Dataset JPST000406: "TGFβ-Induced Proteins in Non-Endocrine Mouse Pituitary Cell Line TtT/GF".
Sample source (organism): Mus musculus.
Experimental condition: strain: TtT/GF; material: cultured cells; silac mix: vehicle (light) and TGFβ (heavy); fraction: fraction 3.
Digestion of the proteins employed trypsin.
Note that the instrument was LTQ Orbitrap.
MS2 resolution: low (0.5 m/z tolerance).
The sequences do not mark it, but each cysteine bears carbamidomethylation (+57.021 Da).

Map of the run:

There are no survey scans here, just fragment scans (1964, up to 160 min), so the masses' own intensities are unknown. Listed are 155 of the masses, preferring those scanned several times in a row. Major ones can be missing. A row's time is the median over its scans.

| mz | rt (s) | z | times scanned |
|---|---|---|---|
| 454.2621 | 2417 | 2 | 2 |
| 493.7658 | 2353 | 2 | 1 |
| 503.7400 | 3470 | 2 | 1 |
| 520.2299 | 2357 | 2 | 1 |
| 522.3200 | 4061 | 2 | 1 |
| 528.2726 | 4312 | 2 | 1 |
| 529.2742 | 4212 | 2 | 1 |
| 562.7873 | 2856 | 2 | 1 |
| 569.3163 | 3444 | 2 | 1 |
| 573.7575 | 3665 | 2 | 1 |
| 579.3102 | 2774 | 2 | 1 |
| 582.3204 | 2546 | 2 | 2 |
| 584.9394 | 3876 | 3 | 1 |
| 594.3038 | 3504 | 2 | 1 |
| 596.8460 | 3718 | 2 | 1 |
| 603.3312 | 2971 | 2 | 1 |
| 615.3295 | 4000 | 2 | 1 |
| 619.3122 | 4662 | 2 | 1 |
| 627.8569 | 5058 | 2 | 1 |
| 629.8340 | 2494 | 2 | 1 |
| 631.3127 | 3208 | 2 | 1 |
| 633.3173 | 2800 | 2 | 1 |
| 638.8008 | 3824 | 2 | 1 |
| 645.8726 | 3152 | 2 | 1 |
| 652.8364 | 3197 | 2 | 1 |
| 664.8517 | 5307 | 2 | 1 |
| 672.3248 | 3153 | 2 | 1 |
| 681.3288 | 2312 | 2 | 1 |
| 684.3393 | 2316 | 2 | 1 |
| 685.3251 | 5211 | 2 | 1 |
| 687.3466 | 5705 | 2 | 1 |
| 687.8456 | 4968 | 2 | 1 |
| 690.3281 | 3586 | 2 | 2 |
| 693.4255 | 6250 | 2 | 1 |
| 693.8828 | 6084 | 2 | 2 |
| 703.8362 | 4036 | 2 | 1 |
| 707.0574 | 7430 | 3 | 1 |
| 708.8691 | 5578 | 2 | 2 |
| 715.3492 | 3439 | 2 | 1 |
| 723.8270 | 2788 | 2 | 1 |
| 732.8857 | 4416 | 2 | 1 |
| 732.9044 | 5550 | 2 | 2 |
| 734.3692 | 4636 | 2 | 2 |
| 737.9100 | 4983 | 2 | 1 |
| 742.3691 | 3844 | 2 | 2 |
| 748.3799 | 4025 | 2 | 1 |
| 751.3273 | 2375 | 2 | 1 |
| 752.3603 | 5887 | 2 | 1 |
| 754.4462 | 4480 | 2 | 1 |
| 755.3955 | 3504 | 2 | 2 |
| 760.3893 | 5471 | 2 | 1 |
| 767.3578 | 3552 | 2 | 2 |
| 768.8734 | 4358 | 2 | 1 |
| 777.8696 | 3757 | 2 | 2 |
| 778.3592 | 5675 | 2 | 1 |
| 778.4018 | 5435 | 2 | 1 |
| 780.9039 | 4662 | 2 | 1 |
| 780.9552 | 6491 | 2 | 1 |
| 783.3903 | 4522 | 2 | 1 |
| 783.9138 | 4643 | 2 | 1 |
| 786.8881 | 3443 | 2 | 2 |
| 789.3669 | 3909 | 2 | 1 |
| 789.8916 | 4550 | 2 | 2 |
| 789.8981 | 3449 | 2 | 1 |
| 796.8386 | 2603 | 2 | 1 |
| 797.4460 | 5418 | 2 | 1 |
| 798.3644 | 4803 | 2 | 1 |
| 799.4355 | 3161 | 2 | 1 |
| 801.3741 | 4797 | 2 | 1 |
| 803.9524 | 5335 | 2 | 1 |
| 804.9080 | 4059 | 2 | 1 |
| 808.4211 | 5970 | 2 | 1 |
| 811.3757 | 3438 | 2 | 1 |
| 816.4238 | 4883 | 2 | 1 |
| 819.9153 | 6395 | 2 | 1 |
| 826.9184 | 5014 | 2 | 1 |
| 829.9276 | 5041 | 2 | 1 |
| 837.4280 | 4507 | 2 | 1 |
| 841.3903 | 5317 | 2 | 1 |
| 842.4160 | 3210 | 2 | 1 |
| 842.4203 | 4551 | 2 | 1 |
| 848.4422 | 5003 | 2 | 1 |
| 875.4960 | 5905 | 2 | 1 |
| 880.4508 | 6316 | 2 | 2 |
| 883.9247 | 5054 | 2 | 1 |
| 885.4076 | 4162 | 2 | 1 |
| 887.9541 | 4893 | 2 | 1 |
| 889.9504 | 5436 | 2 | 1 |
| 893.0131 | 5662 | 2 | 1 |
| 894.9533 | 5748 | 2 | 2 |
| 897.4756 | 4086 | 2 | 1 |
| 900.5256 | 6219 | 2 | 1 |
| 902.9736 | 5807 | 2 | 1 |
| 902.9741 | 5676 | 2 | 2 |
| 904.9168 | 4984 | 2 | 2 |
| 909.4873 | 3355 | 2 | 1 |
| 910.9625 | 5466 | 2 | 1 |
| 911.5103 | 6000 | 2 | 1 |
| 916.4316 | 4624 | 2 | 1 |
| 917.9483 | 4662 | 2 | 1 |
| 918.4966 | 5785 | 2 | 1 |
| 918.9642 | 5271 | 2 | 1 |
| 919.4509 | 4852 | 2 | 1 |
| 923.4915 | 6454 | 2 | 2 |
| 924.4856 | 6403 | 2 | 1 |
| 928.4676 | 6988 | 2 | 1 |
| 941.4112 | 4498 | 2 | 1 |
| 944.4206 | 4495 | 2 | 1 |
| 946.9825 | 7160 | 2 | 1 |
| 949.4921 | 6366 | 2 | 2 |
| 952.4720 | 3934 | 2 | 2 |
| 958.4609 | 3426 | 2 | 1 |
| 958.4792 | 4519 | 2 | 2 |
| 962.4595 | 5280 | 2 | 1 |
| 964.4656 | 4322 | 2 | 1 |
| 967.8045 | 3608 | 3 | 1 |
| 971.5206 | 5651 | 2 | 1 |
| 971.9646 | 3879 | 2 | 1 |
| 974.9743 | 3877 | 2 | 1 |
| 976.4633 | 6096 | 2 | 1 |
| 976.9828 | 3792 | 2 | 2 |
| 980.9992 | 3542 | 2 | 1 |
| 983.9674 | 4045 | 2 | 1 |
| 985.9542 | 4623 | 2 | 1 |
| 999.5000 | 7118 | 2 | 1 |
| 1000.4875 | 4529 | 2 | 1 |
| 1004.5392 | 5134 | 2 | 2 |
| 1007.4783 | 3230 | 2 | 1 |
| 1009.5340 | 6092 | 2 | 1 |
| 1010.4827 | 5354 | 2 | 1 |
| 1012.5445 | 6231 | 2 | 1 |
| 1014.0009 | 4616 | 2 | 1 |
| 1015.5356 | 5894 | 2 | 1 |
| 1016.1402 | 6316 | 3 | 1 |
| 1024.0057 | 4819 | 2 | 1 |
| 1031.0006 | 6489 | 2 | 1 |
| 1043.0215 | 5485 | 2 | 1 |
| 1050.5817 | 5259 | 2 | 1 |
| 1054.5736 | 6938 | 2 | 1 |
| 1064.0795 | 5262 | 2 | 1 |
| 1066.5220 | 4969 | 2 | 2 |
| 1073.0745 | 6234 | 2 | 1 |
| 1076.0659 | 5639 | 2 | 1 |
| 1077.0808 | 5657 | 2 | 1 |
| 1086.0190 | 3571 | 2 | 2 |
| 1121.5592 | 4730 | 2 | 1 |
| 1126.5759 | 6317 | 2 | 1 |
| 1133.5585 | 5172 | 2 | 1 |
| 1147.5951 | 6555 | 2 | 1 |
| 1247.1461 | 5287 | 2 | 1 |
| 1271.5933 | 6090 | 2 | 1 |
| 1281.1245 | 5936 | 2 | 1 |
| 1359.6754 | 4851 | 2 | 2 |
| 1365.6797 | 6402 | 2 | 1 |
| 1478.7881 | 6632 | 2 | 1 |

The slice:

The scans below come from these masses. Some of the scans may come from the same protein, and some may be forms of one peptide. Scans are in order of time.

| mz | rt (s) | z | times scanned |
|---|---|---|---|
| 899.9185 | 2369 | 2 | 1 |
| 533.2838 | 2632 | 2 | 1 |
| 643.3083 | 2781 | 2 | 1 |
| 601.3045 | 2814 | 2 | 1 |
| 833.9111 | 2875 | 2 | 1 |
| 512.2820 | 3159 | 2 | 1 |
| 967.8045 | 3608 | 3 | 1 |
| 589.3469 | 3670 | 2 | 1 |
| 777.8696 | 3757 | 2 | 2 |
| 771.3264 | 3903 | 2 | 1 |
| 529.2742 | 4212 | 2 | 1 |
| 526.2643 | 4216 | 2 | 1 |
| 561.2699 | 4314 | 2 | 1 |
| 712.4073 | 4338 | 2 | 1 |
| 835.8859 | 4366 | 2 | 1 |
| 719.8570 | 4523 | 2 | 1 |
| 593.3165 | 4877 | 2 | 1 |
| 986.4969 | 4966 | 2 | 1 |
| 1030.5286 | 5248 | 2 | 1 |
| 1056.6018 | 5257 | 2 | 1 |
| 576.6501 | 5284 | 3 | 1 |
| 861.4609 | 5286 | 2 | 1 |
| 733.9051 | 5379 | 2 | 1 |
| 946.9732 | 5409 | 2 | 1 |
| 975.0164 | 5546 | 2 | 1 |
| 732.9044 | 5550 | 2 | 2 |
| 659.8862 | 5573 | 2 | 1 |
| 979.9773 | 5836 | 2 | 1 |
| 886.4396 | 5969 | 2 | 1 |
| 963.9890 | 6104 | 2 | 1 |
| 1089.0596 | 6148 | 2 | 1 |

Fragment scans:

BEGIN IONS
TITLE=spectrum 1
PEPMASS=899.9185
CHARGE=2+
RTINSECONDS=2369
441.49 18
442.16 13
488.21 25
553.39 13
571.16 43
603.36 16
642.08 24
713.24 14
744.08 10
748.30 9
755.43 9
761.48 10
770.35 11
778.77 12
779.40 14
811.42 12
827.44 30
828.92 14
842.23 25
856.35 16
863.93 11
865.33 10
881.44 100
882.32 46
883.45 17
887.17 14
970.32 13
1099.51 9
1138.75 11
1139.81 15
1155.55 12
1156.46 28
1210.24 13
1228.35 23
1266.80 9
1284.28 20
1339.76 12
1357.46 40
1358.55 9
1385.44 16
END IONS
Top candidate: AAVATTQGEQEAAETCR(+6) (confident)
Fragment assignments:
m/z 442.16: y3
m/z 571.16: y4
m/z 642.08: y5
m/z 713.24: y6
m/z 842.23: y7
m/z 970.32: y8
m/z 1099.51: y9
m/z 1156.46: y10
m/z 1284.28: y11
m/z 1385.44: y12
m/z 779.40: y14^2
m/z 828.92: y15^2
m/z 1228.35: b13
m/z 1357.46: b14
m/z 1358.55: b14 iso1

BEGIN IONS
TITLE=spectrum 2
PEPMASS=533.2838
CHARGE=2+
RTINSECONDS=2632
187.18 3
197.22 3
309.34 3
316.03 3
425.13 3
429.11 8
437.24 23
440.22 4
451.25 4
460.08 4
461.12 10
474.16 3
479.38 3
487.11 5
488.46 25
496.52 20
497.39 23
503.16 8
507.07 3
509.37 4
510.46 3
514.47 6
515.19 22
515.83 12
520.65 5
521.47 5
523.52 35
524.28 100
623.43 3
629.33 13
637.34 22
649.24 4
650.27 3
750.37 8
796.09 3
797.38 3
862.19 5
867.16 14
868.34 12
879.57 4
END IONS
Top candidate: GEEILSGAQR(+6) (confident)
Fragment assignments:
m/z 437.24: y4
m/z 637.34: y6
m/z 750.37: y7
m/z 879.57: y8
m/z 440.22: y8^2
m/z 187.18: b2
m/z 316.03: b3
m/z 429.11: b4
m/z 629.33: b6

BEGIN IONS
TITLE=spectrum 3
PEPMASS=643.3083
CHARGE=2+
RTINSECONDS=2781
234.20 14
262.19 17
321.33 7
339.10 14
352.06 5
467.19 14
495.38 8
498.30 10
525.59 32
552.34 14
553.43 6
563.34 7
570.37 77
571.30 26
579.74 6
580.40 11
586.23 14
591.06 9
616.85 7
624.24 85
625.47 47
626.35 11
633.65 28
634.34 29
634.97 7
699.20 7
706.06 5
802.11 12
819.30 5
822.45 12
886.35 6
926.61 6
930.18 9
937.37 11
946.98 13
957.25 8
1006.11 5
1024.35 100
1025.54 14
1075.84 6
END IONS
Top candidate: NFSDNQLQEGK(+6) (confident)
Fragment assignments:
m/z 339.10: y3
m/z 467.19: y4
m/z 580.40: y5
m/z 822.45: y7
m/z 937.37: y8
m/z 1024.35: y9
m/z 586.23: y10^2
m/z 262.19: b2
m/z 706.06: b6
m/z 819.30: b7
m/z 563.34: y5-NH3
m/z 930.18: b8-NH3
m/z 234.20: a2
m/z 634.34: precursor-H2O^2
m/z 1025.54: y9 iso1

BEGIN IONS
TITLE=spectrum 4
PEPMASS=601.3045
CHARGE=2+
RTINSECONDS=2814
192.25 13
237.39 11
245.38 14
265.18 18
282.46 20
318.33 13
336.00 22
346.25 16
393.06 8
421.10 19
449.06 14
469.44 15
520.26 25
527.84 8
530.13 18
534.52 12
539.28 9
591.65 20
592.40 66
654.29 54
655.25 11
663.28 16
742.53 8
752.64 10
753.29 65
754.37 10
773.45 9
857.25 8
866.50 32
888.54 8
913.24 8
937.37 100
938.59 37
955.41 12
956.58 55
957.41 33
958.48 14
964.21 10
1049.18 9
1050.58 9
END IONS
Top candidate: YTALVDQEEK(+6) (confident)
Fragment assignments:
m/z 539.28: y4
m/z 654.29: y5
m/z 753.29: y6
m/z 866.50: y7
m/z 937.37: y8
m/z 469.44: y8^2
m/z 336.00: b3
m/z 449.06: b4
m/z 663.28: b6
m/z 393.06: y3-H2O
m/z 530.13: b5-H2O
m/z 773.45: b7-H2O
m/z 421.10: a4
m/z 265.18: b2 or y2-NH3
m/z 520.26: a5 or y9^2
m/z 592.40: precursor-H2O^2
m/z 655.25: y5 iso1
m/z 754.37: y6 iso1

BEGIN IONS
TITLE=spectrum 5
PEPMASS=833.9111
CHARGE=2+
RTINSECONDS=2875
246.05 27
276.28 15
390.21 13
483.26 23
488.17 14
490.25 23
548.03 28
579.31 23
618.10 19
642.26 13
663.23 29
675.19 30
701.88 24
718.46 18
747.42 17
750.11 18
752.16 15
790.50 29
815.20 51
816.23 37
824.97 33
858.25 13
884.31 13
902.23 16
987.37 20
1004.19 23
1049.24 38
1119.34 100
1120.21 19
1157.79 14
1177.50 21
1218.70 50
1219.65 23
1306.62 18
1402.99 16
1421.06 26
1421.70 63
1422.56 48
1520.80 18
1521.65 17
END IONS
Relative to scan 4, this peptide measures about 465.21 Da heavier. The peaks in common include scan 4's b6. Shifted by that mass, divided by the ion's charge: scan 4's y4 to 1004.19 (y8 here), y5 to 1119.34 (y9 here), y6 to 1218.70 (y10 here), y8^2 to 701.88 (y12^2 here).
Top candidate: YTALVDQEEKEDVK (confident)
Fragment assignments:
m/z 246.05: y2
m/z 490.25: y4
m/z 618.10: y5
m/z 747.42: y6
m/z 1004.19: y8
m/z 1119.34: y9
m/z 1218.70: y10
m/z 701.88: y12^2
m/z 548.03: b5
m/z 663.23: b6
m/z 1049.24: b9
m/z 1177.50: b10
m/z 1306.62: b11
m/z 1421.70: b12
m/z 1520.80: b13
m/z 858.25: y7-H2O
m/z 987.37: y8-NH3
m/z 902.23: b8-H2O
m/z 824.97: precursor-H2O^2
m/z 1120.21: y9 iso1
m/z 1219.65: y10 iso1
m/z 1422.56: b12 iso1
m/z 1521.65: b13 iso1

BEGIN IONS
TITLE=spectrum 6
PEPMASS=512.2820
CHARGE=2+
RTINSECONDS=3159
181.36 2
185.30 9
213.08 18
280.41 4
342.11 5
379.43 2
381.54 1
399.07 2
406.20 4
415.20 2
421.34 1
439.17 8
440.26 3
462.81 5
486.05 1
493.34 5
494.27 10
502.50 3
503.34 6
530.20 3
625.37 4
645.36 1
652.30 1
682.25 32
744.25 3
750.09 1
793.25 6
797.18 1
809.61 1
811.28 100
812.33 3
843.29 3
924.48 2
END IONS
Top candidate: VLEGMDVVR(+6) (confident)
Fragment assignments:
m/z 494.27: y4
m/z 625.37: y5
m/z 682.25: y6
m/z 811.28: y7
m/z 406.20: y7^2
m/z 462.81: y8^2
m/z 213.08: b2
m/z 342.11: b3
m/z 399.07: b4
m/z 530.20: b5
m/z 744.25: b7
m/z 843.29: b8
m/z 793.25: y7-H2O
m/z 185.30: a2
m/z 503.34: precursor-H2O^2
m/z 812.33: y7 iso1

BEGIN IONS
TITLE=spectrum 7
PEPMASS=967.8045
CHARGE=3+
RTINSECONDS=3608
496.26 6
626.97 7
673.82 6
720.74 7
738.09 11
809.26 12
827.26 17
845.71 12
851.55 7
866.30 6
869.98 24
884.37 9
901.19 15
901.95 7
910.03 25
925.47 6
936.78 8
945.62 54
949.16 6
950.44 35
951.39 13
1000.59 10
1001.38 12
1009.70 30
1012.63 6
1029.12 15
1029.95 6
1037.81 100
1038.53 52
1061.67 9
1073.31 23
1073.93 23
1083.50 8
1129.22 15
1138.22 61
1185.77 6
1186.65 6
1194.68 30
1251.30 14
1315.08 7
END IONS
Top candidate: SIEALLEAGQAQDTQASHAEANQQQTR(+6) (confident)
Fragment assignments:
m/z 851.55: y7
m/z 673.82: y12^2
m/z 738.09: y13^2
m/z 845.71: y15^2
m/z 910.03: y16^2
m/z 945.62: y17^2
m/z 1009.70: y18^2
m/z 1037.81: y19^2
m/z 1073.31: y20^2
m/z 1138.22: y21^2
m/z 1194.68: y22^2
m/z 1251.30: y23^2
m/z 827.26: b8
m/z 884.37: b9
m/z 1012.63: b10
m/z 1083.50: b11
m/z 1061.67: b21^2
m/z 1000.59: y18-H2O^2
m/z 1029.12: y19-H2O^2
m/z 1129.22: y21-H2O^2
m/z 1185.77: y22-H2O^2
m/z 496.26: b5-H2O
m/z 901.19: y25^3 or y16-H2O^2
m/z 936.78: y17-H2O^2 or y17-NH3^2

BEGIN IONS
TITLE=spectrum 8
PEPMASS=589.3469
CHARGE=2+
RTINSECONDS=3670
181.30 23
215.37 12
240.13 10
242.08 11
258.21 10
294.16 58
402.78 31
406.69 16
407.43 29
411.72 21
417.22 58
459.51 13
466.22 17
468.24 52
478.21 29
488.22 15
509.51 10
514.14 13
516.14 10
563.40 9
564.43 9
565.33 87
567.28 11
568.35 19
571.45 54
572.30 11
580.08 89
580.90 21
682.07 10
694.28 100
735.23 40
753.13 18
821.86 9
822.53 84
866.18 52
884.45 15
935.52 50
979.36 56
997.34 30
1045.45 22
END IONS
Top candidate: ELLQESALIR(+6) (confident)
Fragment assignments:
m/z 181.30: y1
m/z 294.16: y2
m/z 407.43: y3
m/z 478.21: y4
m/z 565.33: y5
m/z 694.28: y6
m/z 822.53: y7
m/z 411.72: y7^2
m/z 935.52: y8
m/z 468.24: y8^2
m/z 884.45: b8
m/z 997.34: b9
m/z 466.22: b4-H2O
m/z 580.08: precursor-H2O^2

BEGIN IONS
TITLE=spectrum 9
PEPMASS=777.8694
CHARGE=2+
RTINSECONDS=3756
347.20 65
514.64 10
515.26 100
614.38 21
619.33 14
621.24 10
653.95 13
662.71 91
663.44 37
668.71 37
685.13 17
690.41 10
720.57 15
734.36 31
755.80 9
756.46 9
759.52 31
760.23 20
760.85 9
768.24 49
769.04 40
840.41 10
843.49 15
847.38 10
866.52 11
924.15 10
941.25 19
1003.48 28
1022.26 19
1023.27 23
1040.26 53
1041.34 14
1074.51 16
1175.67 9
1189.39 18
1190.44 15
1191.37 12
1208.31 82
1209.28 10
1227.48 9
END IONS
Top candidate: FAFDACNDVPAPPK(+6) (confident)
Fragment assignments:
m/z 347.20: y3
m/z 515.26: y5
m/z 614.38: y6
m/z 843.49: y8
m/z 1003.48: y9
m/z 1074.51: y10
m/z 1189.39: y11
m/z 668.71: y12^2
m/z 941.25: b8
m/z 1040.26: b9
m/z 1022.26: b9-H2O
m/z 1023.27: b9-NH3
m/z 1041.34: b9 iso1

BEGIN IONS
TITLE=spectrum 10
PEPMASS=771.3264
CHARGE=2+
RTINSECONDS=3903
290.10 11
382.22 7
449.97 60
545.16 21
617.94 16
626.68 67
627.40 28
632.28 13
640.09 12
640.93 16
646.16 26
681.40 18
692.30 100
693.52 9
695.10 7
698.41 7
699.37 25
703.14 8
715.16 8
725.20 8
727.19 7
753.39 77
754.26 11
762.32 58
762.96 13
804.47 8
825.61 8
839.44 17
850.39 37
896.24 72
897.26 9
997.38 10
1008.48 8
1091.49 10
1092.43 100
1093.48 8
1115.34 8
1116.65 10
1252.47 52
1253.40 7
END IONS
Top candidate: CECPVGFFYNDK(+6) (confident)
Fragment assignments:
m/z 382.22: y3
m/z 545.16: y4
m/z 692.30: y5
m/z 839.44: y6
m/z 896.24: y7
m/z 1092.43: y9
m/z 1252.47: y10
m/z 626.68: y10^2
m/z 290.10: b2
m/z 449.97: b3
m/z 646.16: b5
m/z 703.14: b6
m/z 850.39: b7
m/z 997.38: b8
m/z 617.94: y10-H2O^2 or a5
m/z 762.32: precursor-H2O^2
m/z 897.26: y7 iso1
m/z 1093.48: y9 iso1
m/z 1253.40: y10 iso1

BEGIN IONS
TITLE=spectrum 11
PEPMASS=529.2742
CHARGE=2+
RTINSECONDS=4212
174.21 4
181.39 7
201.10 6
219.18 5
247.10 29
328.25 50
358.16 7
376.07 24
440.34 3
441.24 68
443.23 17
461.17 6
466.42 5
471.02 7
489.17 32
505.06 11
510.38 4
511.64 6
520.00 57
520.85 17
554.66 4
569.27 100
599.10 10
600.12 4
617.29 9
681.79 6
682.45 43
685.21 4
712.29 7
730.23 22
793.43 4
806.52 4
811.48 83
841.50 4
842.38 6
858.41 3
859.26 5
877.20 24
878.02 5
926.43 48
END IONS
Top candidate: MDELQLFR(+6) (confident)
Fragment assignments:
m/z 328.25: y2
m/z 441.24: y3
m/z 569.27: y4
m/z 682.45: y5
m/z 811.48: y6
m/z 926.43: y7
m/z 247.10: b2
m/z 376.07: b3
m/z 489.17: b4
m/z 617.29: b5
m/z 730.23: b6
m/z 877.20: b7
m/z 793.43: y6-H2O
m/z 358.16: b3-H2O
m/z 471.02: b4-H2O
m/z 599.10: b5-H2O
m/z 712.29: b6-H2O
m/z 859.26: b7-H2O
m/z 219.18: a2
m/z 461.17: a4
m/z 520.00: precursor-H2O^2
m/z 878.02: b7 iso1

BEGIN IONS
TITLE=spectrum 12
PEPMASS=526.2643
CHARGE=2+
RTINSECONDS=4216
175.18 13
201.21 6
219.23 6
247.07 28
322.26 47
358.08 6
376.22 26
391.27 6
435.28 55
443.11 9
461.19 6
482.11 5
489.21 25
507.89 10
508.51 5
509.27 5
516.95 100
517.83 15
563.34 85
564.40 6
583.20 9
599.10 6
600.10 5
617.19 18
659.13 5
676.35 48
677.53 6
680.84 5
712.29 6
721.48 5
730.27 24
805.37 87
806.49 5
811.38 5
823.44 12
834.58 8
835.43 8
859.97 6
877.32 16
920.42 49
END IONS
Against scan 11, this peptide measures about 6.02 Da lighter. Recurring here: scan 11's b2, b3, b4, b5, b6 and b7. Shifted by that mass: scan 11's y2 to 322.26, y3 to 435.28, y4 to 563.34, y5 to 676.35, y6 to 805.37.
Top candidate: MDELQLFR (confident)
Fragment assignments:
m/z 175.18: y1
m/z 322.26: y2
m/z 435.28: y3
m/z 563.34: y4
m/z 676.35: y5
m/z 805.37: y6
m/z 920.42: y7
m/z 247.07: b2
m/z 376.22: b3
m/z 489.21: b4
m/z 617.19: b5
m/z 730.27: b6
m/z 877.32: b7
m/z 358.08: b3-H2O
m/z 599.10: b5-H2O
m/z 712.29: b6-H2O
m/z 219.23: a2
m/z 516.95: precursor-H2O^2
m/z 564.40: y4 iso1
m/z 677.53: y5 iso1
m/z 806.49: y6 iso1

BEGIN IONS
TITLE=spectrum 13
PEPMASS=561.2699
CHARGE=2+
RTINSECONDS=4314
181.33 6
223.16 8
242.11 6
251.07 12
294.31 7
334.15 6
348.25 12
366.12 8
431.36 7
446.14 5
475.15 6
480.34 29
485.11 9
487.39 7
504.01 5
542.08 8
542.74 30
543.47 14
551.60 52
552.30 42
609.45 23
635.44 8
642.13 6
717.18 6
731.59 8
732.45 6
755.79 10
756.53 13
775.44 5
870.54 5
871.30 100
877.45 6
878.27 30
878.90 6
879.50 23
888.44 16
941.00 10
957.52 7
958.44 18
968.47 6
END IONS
Top candidate: YSDFEWLR(+6) (confident)
Fragment assignments:
m/z 181.33: y1
m/z 294.31: y2
m/z 480.34: y3
m/z 609.45: y4
m/z 756.53: y5
m/z 871.30: y6
m/z 958.44: y7
m/z 251.07: b2
m/z 366.12: b3
m/z 642.13: b5
m/z 348.25: b3-H2O
m/z 223.16: a2
m/z 485.11: a4
m/z 552.30: precursor-H2O^2

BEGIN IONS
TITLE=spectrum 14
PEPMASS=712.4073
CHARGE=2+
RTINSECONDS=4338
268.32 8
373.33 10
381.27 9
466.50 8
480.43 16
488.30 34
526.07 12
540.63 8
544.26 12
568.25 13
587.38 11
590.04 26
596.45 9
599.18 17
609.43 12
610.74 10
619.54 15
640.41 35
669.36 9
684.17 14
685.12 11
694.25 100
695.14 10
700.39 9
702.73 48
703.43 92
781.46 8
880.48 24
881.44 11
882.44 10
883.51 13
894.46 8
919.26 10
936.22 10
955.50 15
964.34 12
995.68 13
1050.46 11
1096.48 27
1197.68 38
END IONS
Top candidate: ILTTDGLTEVISR(+6) (confident)
Fragment assignments:
m/z 268.32: y2
m/z 381.27: y3
m/z 480.43: y4
m/z 609.43: y5
m/z 880.48: y8
m/z 995.68: y9
m/z 1096.48: y10
m/z 1197.68: y11
m/z 544.26: b5
m/z 703.43: precursor-H2O^2
m/z 881.44: y8 iso1

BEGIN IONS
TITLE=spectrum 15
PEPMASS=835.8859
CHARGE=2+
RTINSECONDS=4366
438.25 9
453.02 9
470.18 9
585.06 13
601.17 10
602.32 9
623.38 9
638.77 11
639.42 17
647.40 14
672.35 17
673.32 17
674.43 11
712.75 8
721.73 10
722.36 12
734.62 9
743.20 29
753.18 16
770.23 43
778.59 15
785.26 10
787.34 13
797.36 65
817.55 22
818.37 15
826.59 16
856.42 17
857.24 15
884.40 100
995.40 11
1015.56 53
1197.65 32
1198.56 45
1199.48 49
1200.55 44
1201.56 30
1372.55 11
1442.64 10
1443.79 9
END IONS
Top candidate: GQLGNWMSPDEFQR(+6) (confident)
Fragment assignments:
m/z 797.36: y6
m/z 884.40: y7
m/z 1015.56: y8
m/z 1201.56: y9
m/z 601.17: y9^2
m/z 1372.55: y11
m/z 470.18: b5
m/z 787.34: b7
m/z 438.25: y3-H2O
m/z 856.42: b8-H2O
m/z 1198.56: b11-NH3

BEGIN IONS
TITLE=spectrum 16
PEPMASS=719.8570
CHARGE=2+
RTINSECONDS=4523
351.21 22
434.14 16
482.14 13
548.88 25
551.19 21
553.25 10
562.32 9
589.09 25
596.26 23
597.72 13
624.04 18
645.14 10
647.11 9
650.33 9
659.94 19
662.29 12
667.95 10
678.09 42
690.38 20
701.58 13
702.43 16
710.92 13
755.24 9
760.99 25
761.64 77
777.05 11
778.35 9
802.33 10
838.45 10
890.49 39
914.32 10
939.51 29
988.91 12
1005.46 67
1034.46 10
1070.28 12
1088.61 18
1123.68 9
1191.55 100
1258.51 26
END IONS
Top candidate: SCWDEPLSIAVR(+6) (confident)
Fragment assignments:
m/z 351.21: y3
m/z 551.19: y5
m/z 761.64: y7
m/z 890.49: y8
m/z 1005.46: y9
m/z 1191.55: y10
m/z 596.26: y10^2
m/z 434.14: b3
m/z 548.88: b4
m/z 678.09: b5
m/z 1258.51: b11
m/z 1070.28: b9-H2O
m/z 710.92: precursor-H2O^2

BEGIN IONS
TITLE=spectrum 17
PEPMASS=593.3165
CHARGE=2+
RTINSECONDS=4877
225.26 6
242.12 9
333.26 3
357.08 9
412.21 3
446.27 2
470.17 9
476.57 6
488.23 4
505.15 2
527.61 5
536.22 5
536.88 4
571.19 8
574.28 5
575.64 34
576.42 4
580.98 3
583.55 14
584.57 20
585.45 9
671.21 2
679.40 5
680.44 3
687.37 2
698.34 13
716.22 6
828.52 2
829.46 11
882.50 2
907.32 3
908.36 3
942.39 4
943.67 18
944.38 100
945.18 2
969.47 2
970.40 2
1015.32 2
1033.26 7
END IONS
Top candidate: LQDMLDGFIK(+6) (confident)
Fragment assignments:
m/z 698.34: y6
m/z 829.46: y7
m/z 944.38: y8
m/z 536.88: y9^2
m/z 242.12: b2
m/z 357.08: b3
m/z 488.23: b4
m/z 716.22: b6
m/z 1033.26: b9
m/z 1015.32: b9-H2O
m/z 470.17: y4 or b4-H2O
m/z 584.57: precursor-H2O^2
m/z 945.18: y8 iso1

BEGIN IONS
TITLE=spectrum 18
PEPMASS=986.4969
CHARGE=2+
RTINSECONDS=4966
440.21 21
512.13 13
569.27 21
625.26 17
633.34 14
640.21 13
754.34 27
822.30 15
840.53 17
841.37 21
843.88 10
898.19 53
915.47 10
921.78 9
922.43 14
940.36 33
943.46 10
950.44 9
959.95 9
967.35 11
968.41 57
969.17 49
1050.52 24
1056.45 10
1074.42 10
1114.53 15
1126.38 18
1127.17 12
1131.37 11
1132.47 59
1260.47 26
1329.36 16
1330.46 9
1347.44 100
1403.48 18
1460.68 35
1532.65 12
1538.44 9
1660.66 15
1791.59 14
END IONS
Top candidate: LGDLLISQFSGSNAEQMR(+6) (confident)
Fragment assignments:
m/z 440.21: y3
m/z 569.27: y4
m/z 640.21: y5
m/z 754.34: y6
m/z 841.37: y7
m/z 898.19: y8
m/z 1132.47: y10
m/z 1260.47: y11
m/z 1347.44: y12
m/z 1460.68: y13
m/z 843.88: y15^2
m/z 512.13: b5
m/z 625.26: b6
m/z 840.53: b8
m/z 1074.42: b10
m/z 1131.37: b11
m/z 1403.48: b14
m/z 1532.65: b15
m/z 1660.66: b16
m/z 1791.59: b17
m/z 967.35: y9-H2O
m/z 968.41: y9-NH3
m/z 822.30: b8-H2O
m/z 1056.45: b10-H2O
m/z 1114.53: b11-NH3

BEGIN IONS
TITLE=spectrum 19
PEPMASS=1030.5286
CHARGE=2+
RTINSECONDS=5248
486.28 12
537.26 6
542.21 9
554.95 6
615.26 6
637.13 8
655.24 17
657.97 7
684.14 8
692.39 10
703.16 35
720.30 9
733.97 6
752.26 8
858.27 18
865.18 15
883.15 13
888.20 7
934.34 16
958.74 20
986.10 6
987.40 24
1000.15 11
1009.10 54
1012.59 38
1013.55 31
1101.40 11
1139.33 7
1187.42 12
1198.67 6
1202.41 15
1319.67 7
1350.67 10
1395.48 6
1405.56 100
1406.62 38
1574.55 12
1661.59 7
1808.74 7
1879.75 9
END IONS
Top candidate: GAQAAIVVYDITNEESFAR(+6) (fairly confident)
Fragment assignments:
m/z 486.28: y4
m/z 615.26: y5
m/z 858.27: y7
m/z 537.26: y9^2
m/z 1187.42: y10
m/z 1350.67: y11
m/z 1101.40: b11
m/z 1202.41: b12
m/z 1574.55: b15
m/z 1808.74: b17
m/z 1879.75: b18
m/z 692.39: b8-H2O

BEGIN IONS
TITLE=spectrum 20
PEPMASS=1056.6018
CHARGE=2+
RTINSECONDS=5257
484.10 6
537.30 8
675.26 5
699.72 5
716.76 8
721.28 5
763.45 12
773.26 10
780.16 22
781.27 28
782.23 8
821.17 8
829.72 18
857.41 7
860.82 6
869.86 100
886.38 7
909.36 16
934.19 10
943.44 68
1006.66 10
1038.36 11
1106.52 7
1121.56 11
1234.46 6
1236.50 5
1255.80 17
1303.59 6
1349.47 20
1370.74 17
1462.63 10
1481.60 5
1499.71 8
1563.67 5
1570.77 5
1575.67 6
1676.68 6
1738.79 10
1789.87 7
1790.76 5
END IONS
Top candidate: IIFPAAEDK(+6)DQDLITIIGK(+6) (confident)
Fragment assignments:
m/z 537.30: y5
m/z 763.45: y7
m/z 1006.66: y9
m/z 1121.56: y10
m/z 1255.80: y11
m/z 1370.74: y12
m/z 1499.71: y13
m/z 1570.77: y14
m/z 1738.79: y16
m/z 869.86: y16^2
m/z 943.44: y17^2
m/z 857.41: b8
m/z 1106.52: b10
m/z 1234.46: b11
m/z 1349.47: b12
m/z 675.26: b12^2
m/z 1462.63: b13
m/z 1575.67: b14
m/z 1676.68: b15
m/z 1789.87: b16
m/z 1481.60: y13-H2O
m/z 1790.76: b16 iso1

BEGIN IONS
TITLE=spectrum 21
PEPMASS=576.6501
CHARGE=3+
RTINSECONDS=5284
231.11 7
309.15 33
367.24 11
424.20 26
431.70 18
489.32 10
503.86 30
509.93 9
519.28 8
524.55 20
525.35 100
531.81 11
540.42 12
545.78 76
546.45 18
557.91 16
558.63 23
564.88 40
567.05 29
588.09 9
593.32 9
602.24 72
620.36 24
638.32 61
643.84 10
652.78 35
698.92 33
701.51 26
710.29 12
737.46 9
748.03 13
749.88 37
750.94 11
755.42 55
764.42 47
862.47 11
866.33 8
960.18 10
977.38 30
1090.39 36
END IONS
Top candidate: AEIINHLADLLTDQR(+6) (confident)
Fragment assignments:
m/z 309.15: y2
m/z 424.20: y3
m/z 525.35: y4
m/z 638.32: y5
m/z 866.33: y7
m/z 764.42: y13^2
m/z 509.93: y13^3
m/z 862.47: b8
m/z 431.70: b8^2
m/z 977.38: b9
m/z 489.32: b9^2
m/z 545.78: b10^2
m/z 602.24: b11^2
m/z 652.78: b12^2
m/z 710.29: b13^2
m/z 620.36: y5-H2O
m/z 593.32: b11-H2O^2
m/z 643.84: b12-H2O^2
m/z 701.51: b13-H2O^2

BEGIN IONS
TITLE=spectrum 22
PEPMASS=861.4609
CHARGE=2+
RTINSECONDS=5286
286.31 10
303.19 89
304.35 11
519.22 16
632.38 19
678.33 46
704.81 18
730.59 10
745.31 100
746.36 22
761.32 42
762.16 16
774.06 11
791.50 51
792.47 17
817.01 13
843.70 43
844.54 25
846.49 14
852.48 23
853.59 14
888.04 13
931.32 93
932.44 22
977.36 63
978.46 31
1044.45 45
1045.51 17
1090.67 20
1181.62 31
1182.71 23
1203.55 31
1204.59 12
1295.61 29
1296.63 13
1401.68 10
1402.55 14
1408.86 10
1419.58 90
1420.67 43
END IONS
Compared with scan 21, this peptide measures about 6.02 Da lighter. Recurring here: scan 21's b9. Moved by the same mass, divided by the ion's charge: scan 21's y2 to 303.19, y4 to 519.22, y5 to 632.38, y13^2 to 761.32.
Top candidate: AEIINHLADLLTDQR (confident)
Fragment assignments:
m/z 303.19: y2
m/z 519.22: y4
m/z 632.38: y5
m/z 745.31: y6
m/z 931.32: y8
m/z 1044.45: y9
m/z 1181.62: y10
m/z 1295.61: y11
m/z 1408.86: y12
m/z 704.81: y12^2
m/z 761.32: y13^2
m/z 678.33: b6
m/z 791.50: b7
m/z 977.36: b9
m/z 1090.67: b10
m/z 1203.55: b11
m/z 1419.58: b13
m/z 817.01: y14-H2O^2
m/z 1401.68: b13-H2O
m/z 1402.55: b13-NH3
m/z 286.31: a3
m/z 852.48: precursor-H2O^2
m/z 746.36: y6 iso1
m/z 792.47: b7 iso1
m/z 932.44: y8 iso1
m/z 978.46: b9 iso1
m/z 1045.51: y9 iso1
m/z 1182.71: y10 iso1
m/z 1204.59: b11 iso1
m/z 1296.63: y11 iso1
m/z 1420.67: b13 iso1

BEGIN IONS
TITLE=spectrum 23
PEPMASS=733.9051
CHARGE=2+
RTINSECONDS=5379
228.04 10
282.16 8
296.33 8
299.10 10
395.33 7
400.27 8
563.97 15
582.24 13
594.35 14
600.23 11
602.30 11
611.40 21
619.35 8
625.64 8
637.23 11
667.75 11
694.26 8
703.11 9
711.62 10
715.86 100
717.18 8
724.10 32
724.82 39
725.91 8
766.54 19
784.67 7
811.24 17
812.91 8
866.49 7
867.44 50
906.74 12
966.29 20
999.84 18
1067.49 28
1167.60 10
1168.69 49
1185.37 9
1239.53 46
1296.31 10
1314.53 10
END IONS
Top candidate: NLATTVTEEILEK(+6) (confident)
Fragment assignments:
m/z 282.16: y2
m/z 395.33: y3
m/z 637.23: y5
m/z 766.54: y6
m/z 867.44: y7
m/z 966.29: y8
m/z 1067.49: y9
m/z 1168.69: y10
m/z 1239.53: y11
m/z 228.04: b2
m/z 299.10: b3
m/z 400.27: b4
m/z 600.23: b6
m/z 1185.37: b11
m/z 1314.53: b12
m/z 619.35: y5-H2O
m/z 611.40: y11-H2O^2
m/z 667.75: y12-H2O^2
m/z 582.24: b6-H2O
m/z 1167.60: b11-H2O
m/z 724.82: precursor-H2O^2

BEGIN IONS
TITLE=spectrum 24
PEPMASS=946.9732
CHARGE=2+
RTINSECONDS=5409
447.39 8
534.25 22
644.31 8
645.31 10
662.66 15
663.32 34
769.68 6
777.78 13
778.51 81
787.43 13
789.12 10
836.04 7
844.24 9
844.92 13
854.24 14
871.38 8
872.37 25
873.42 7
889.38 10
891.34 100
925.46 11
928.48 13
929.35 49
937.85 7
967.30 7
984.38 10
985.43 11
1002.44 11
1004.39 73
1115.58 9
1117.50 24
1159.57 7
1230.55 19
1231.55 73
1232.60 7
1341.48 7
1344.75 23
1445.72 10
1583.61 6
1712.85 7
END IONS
Top candidate: GFDQTINLILDESHER(+6) (confident)
Fragment assignments:
m/z 534.25: y4
m/z 663.32: y5
m/z 891.34: y7
m/z 1004.39: y8
m/z 1117.50: y9
m/z 1231.55: y10
m/z 1344.75: y11
m/z 1445.72: y12
m/z 787.43: y13^2
m/z 844.92: y14^2
m/z 889.38: b8
m/z 1002.44: b9
m/z 1115.58: b10
m/z 1230.55: b11
m/z 1583.61: b14
m/z 1712.85: b15
m/z 836.04: y14-H2O^2
m/z 644.31: b6-H2O
m/z 871.38: b8-H2O
m/z 872.37: b8-NH3
m/z 984.38: b9-H2O
m/z 985.43: b9-NH3
m/z 1341.48: b12-H2O
m/z 645.31: b6-NH3 or y5-H2O
m/z 778.51: y13-H2O^2 or y6
m/z 937.85: precursor-H2O^2
m/z 1232.60: y10 iso1

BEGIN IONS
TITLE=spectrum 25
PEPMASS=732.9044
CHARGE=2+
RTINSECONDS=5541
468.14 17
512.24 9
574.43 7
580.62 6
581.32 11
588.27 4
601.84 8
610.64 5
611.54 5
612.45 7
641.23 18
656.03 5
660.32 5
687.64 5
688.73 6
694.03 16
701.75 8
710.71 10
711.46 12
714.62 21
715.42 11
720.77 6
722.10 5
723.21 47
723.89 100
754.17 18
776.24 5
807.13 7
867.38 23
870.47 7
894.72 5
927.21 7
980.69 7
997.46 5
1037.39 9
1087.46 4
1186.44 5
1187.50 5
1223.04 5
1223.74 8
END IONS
Top candidate: QLWGLLIEETEK(+6) (confident)
Fragment assignments:
m/z 512.24: y4
m/z 641.23: y5
m/z 754.17: y6
m/z 867.38: y7
m/z 980.69: y8
m/z 1037.39: y9
m/z 1223.74: y10
m/z 612.45: y10^2
m/z 711.46: b6
m/z 468.14: b4-NH3
m/z 581.32: b5-NH3
m/z 723.89: precursor-H2O^2

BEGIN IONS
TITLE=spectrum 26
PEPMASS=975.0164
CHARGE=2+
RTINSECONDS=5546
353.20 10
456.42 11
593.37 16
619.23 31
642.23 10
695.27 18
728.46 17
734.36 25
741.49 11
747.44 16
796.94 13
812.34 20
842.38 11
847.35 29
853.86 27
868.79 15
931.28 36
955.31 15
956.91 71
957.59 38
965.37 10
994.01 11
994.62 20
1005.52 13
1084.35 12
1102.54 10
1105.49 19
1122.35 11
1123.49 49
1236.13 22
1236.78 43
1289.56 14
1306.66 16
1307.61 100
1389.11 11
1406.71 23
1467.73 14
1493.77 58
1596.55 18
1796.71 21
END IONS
Top candidate: LENVSVALEFLDHESIK(+6) (confident)
Fragment assignments:
m/z 353.20: y3
m/z 619.23: y5
m/z 734.36: y6
m/z 847.35: y7
m/z 994.62: y8
m/z 1123.49: y9
m/z 1236.78: y10
m/z 1307.61: y11
m/z 1406.71: y12
m/z 1493.77: y13
m/z 747.44: y13^2
m/z 796.94: y14^2
m/z 853.86: y15^2
m/z 456.42: b4
m/z 642.23: b6
m/z 955.31: b9
m/z 1102.54: b10
m/z 1467.73: b13
m/z 1596.55: b14
m/z 842.38: b15^2
m/z 1796.71: b16
m/z 1105.49: y9-H2O
m/z 1289.56: y11-H2O
m/z 695.27: b7-H2O
m/z 1084.35: b10-H2O

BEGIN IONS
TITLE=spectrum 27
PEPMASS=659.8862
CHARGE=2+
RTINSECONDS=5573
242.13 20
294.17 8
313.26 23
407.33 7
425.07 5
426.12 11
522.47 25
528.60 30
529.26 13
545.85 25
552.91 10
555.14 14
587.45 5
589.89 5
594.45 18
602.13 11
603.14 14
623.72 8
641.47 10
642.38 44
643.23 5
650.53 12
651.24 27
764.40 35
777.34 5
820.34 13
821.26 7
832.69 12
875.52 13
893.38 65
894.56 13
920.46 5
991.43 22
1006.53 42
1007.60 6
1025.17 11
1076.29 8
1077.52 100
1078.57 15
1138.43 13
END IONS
Top candidate: KIALEGANVIYK (fairly confident)
Fragment assignments:
m/z 522.47: y4
m/z 764.40: y7
m/z 893.38: y8
m/z 1006.53: y9
m/z 1077.52: y10
m/z 242.13: b2
m/z 313.26: b3
m/z 426.12: b4
m/z 894.56: y8 iso1
m/z 1007.60: y9 iso1
m/z 1078.57: y10 iso1

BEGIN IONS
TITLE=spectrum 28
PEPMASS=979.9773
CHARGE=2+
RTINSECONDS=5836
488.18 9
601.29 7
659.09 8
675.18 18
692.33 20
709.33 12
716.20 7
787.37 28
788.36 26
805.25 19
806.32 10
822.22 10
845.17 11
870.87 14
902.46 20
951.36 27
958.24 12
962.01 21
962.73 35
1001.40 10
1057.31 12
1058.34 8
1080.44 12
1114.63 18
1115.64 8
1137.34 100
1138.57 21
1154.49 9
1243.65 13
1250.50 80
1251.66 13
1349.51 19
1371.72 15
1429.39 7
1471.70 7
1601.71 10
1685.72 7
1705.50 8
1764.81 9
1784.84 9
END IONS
Top candidate: AFYNNVLGEYEEYITK(+6) (confident)
Fragment assignments:
m/z 659.09: y5
m/z 788.36: y6
m/z 951.36: y7
m/z 1080.44: y8
m/z 1137.34: y9
m/z 1250.50: y10
m/z 1349.51: y11
m/z 675.18: y11^2
m/z 870.87: y14^2
m/z 709.33: b6
m/z 822.22: b7
m/z 1429.39: b12
m/z 1705.50: b14
m/z 692.33: b6-NH3
m/z 805.25: b7-NH3
m/z 1154.49: b10-NH3
m/z 806.32: b7-NH3 iso1
m/z 1251.66: y10 iso1

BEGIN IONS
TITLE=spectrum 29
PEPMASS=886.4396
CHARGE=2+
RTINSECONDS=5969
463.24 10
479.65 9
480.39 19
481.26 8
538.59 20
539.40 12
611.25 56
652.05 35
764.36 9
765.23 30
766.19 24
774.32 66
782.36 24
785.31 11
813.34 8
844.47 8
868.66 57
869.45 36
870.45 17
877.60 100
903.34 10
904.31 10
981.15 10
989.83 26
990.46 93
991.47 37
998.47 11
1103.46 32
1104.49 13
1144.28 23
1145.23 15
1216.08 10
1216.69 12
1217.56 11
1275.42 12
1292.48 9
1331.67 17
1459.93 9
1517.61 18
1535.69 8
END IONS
Top candidate: QALQDLLSEYMGNAGR(+6) (confident)
Fragment assignments:
m/z 480.39: y5
m/z 611.25: y6
m/z 774.32: y7
m/z 903.34: y8
m/z 990.46: y9
m/z 1103.46: y10
m/z 1216.69: y11
m/z 1331.67: y12
m/z 782.36: b7
m/z 998.47: b9
m/z 1292.48: b11
m/z 463.24: y5-NH3
m/z 813.34: y15-H2O^2
m/z 764.36: b7-H2O
m/z 1517.61: b14-NH3
m/z 877.60: precursor-H2O^2
m/z 481.26: y5 iso1
m/z 991.47: y9 iso1
m/z 1104.49: y10 iso1
m/z 1217.56: y11 iso1

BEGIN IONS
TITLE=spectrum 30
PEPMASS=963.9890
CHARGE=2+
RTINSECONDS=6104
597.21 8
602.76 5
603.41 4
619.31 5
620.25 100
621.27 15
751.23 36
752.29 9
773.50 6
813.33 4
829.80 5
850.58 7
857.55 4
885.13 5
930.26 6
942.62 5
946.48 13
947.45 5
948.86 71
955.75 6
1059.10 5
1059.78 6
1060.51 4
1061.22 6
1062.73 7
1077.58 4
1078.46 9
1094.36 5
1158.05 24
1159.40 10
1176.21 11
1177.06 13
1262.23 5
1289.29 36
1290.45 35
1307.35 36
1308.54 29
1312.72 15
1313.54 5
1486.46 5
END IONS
Top candidate: TIDWVSFVEVMPQNQK(+6) (fairly confident)
Fragment assignments:
m/z 620.25: y5
m/z 751.23: y6
m/z 850.58: y7
m/z 1078.46: y9
m/z 1312.72: y11
m/z 1077.58: b9
m/z 1176.21: b10
m/z 1307.35: b11
m/z 1060.51: y9-H2O
m/z 597.21: b5-H2O
m/z 930.26: b8-H2O
m/z 621.27: y5 iso1
m/z 752.29: y6 iso1
m/z 1308.54: b11 iso1
m/z 1313.54: y11 iso1

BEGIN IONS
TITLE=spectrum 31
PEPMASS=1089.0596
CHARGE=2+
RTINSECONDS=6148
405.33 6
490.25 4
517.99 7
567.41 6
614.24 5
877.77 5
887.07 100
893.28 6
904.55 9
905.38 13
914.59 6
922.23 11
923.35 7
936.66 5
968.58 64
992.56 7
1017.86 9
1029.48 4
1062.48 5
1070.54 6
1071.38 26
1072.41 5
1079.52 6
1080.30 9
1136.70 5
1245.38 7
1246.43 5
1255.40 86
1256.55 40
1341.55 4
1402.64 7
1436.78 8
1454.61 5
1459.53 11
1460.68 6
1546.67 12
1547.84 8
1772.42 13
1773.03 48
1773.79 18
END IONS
Top candidate: QLYPESGFPEDFSILTTVK(+6) (confident)
Fragment assignments:
m/z 567.41: y5
m/z 914.59: y8
m/z 1029.48: y9
m/z 1255.40: y11
m/z 1402.64: y12
m/z 1459.53: y13
m/z 1546.67: y14
m/z 1773.03: y16
m/z 887.07: y16^2
m/z 968.58: y17^2
m/z 405.33: b3
m/z 922.23: b8
m/z 877.77: y16-H2O^2
m/z 614.24: b5-NH3
m/z 905.38: b8-NH3
m/z 1245.38: b11-H2O
m/z 923.35: b8 iso1
m/z 1256.55: y11 iso1
m/z 1460.68: y13 iso1
m/z 1547.84: y14 iso1

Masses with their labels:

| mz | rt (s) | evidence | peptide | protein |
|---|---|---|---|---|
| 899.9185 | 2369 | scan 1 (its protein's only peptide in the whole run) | AAVATTQGEQEAAETCR(+6) | Noc2l (rests on one peptide) |
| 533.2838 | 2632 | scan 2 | GEEILSGAQR(+6) | Dars1 |
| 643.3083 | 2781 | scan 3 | NFSDNQLQEGK(+6) | Tagln2 |
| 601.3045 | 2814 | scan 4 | YTALVDQEEK(+6) | Atp5pd |
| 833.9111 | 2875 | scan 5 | YTALVDQEEKEDVK | Atp5pd |
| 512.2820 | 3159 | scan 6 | VLEGMDVVR(+6) | Ppib |
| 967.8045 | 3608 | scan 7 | SIEALLEAGQAQDTQASHAEANQQQTR(+6) | Rrbp1 |
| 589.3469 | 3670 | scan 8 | ELLQESALIR(+6) | Trap1 |
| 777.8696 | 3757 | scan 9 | FAFDACNDVPAPPK(+6) | Safb (or a close relative) |
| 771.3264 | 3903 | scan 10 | CECPVGFFYNDK(+6) | Fbn1 |
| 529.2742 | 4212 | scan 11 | MDELQLFR(+6) | Vcp |
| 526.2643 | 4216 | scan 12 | MDELQLFR | Vcp |
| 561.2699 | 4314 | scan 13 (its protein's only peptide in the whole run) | YSDFEWLR(+6) | Snx3 (rests on one peptide) |
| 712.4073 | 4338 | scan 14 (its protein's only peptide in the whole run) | ILTTDGLTEVISR(+6) | Mrps21 (rests on one peptide) |
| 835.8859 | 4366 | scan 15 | GQLGNWMSPDEFQR(+6) | Pck2 |
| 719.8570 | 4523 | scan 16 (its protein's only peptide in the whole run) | SCWDEPLSIAVR(+6) | Acot1 (or a close relative) (rests on one peptide) |
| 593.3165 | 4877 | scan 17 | LQDMLDGFIK(+6) | Eif5 |
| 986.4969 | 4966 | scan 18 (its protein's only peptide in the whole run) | LGDLLISQFSGSNAEQMR(+6) | Arhgef2 (rests on one peptide) |
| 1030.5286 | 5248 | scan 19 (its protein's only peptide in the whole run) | GAQAAIVVYDITNEESFAR(+6) | Rab5a (rests on one peptide) |
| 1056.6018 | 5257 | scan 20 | IIFPAAEDK(+6)DQDLITIIGK(+6) | Hdlbp |
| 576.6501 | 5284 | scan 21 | AEIINHLADLLTDQR(+6) | Aldh18a1 |
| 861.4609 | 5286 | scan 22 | AEIINHLADLLTDQR | Aldh18a1 |
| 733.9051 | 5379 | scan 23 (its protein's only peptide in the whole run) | NLATTVTEEILEK(+6) | Hnrnpr (rests on one peptide) |
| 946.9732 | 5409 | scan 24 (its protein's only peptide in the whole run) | GFDQTINLILDESHER(+6) | Lsm8 (rests on one peptide) |
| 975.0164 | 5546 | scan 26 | LENVSVALEFLDHESIK(+6) | Flnb |
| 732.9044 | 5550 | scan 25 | QLWGLLIEETEK(+6) | Sptbn1 |
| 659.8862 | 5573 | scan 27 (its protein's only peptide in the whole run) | KIALEGANVIYK | Tbpl1 (rests on one peptide) |
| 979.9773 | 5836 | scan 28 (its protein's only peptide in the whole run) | AFYNNVLGEYEEYITK(+6) | Oat (rests on one peptide) |
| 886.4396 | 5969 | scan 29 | QALQDLLSEYMGNAGR(+6) | Ctnna1 |
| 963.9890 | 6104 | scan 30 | TIDWVSFVEVMPQNQK(+6) | Atp5pd |
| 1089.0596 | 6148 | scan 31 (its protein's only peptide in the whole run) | QLYPESGFPEDFSILTTVK(+6) | Col5a1 (rests on one peptide) |

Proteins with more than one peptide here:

- Scans 4, 5 and 30: 3 peptides of ATP synthase peripheral stalk subunit d, mitochondrial (Atp5pd, Q9DCX2). These scans cover residues 10-25 and 86-99 of its 161 residues.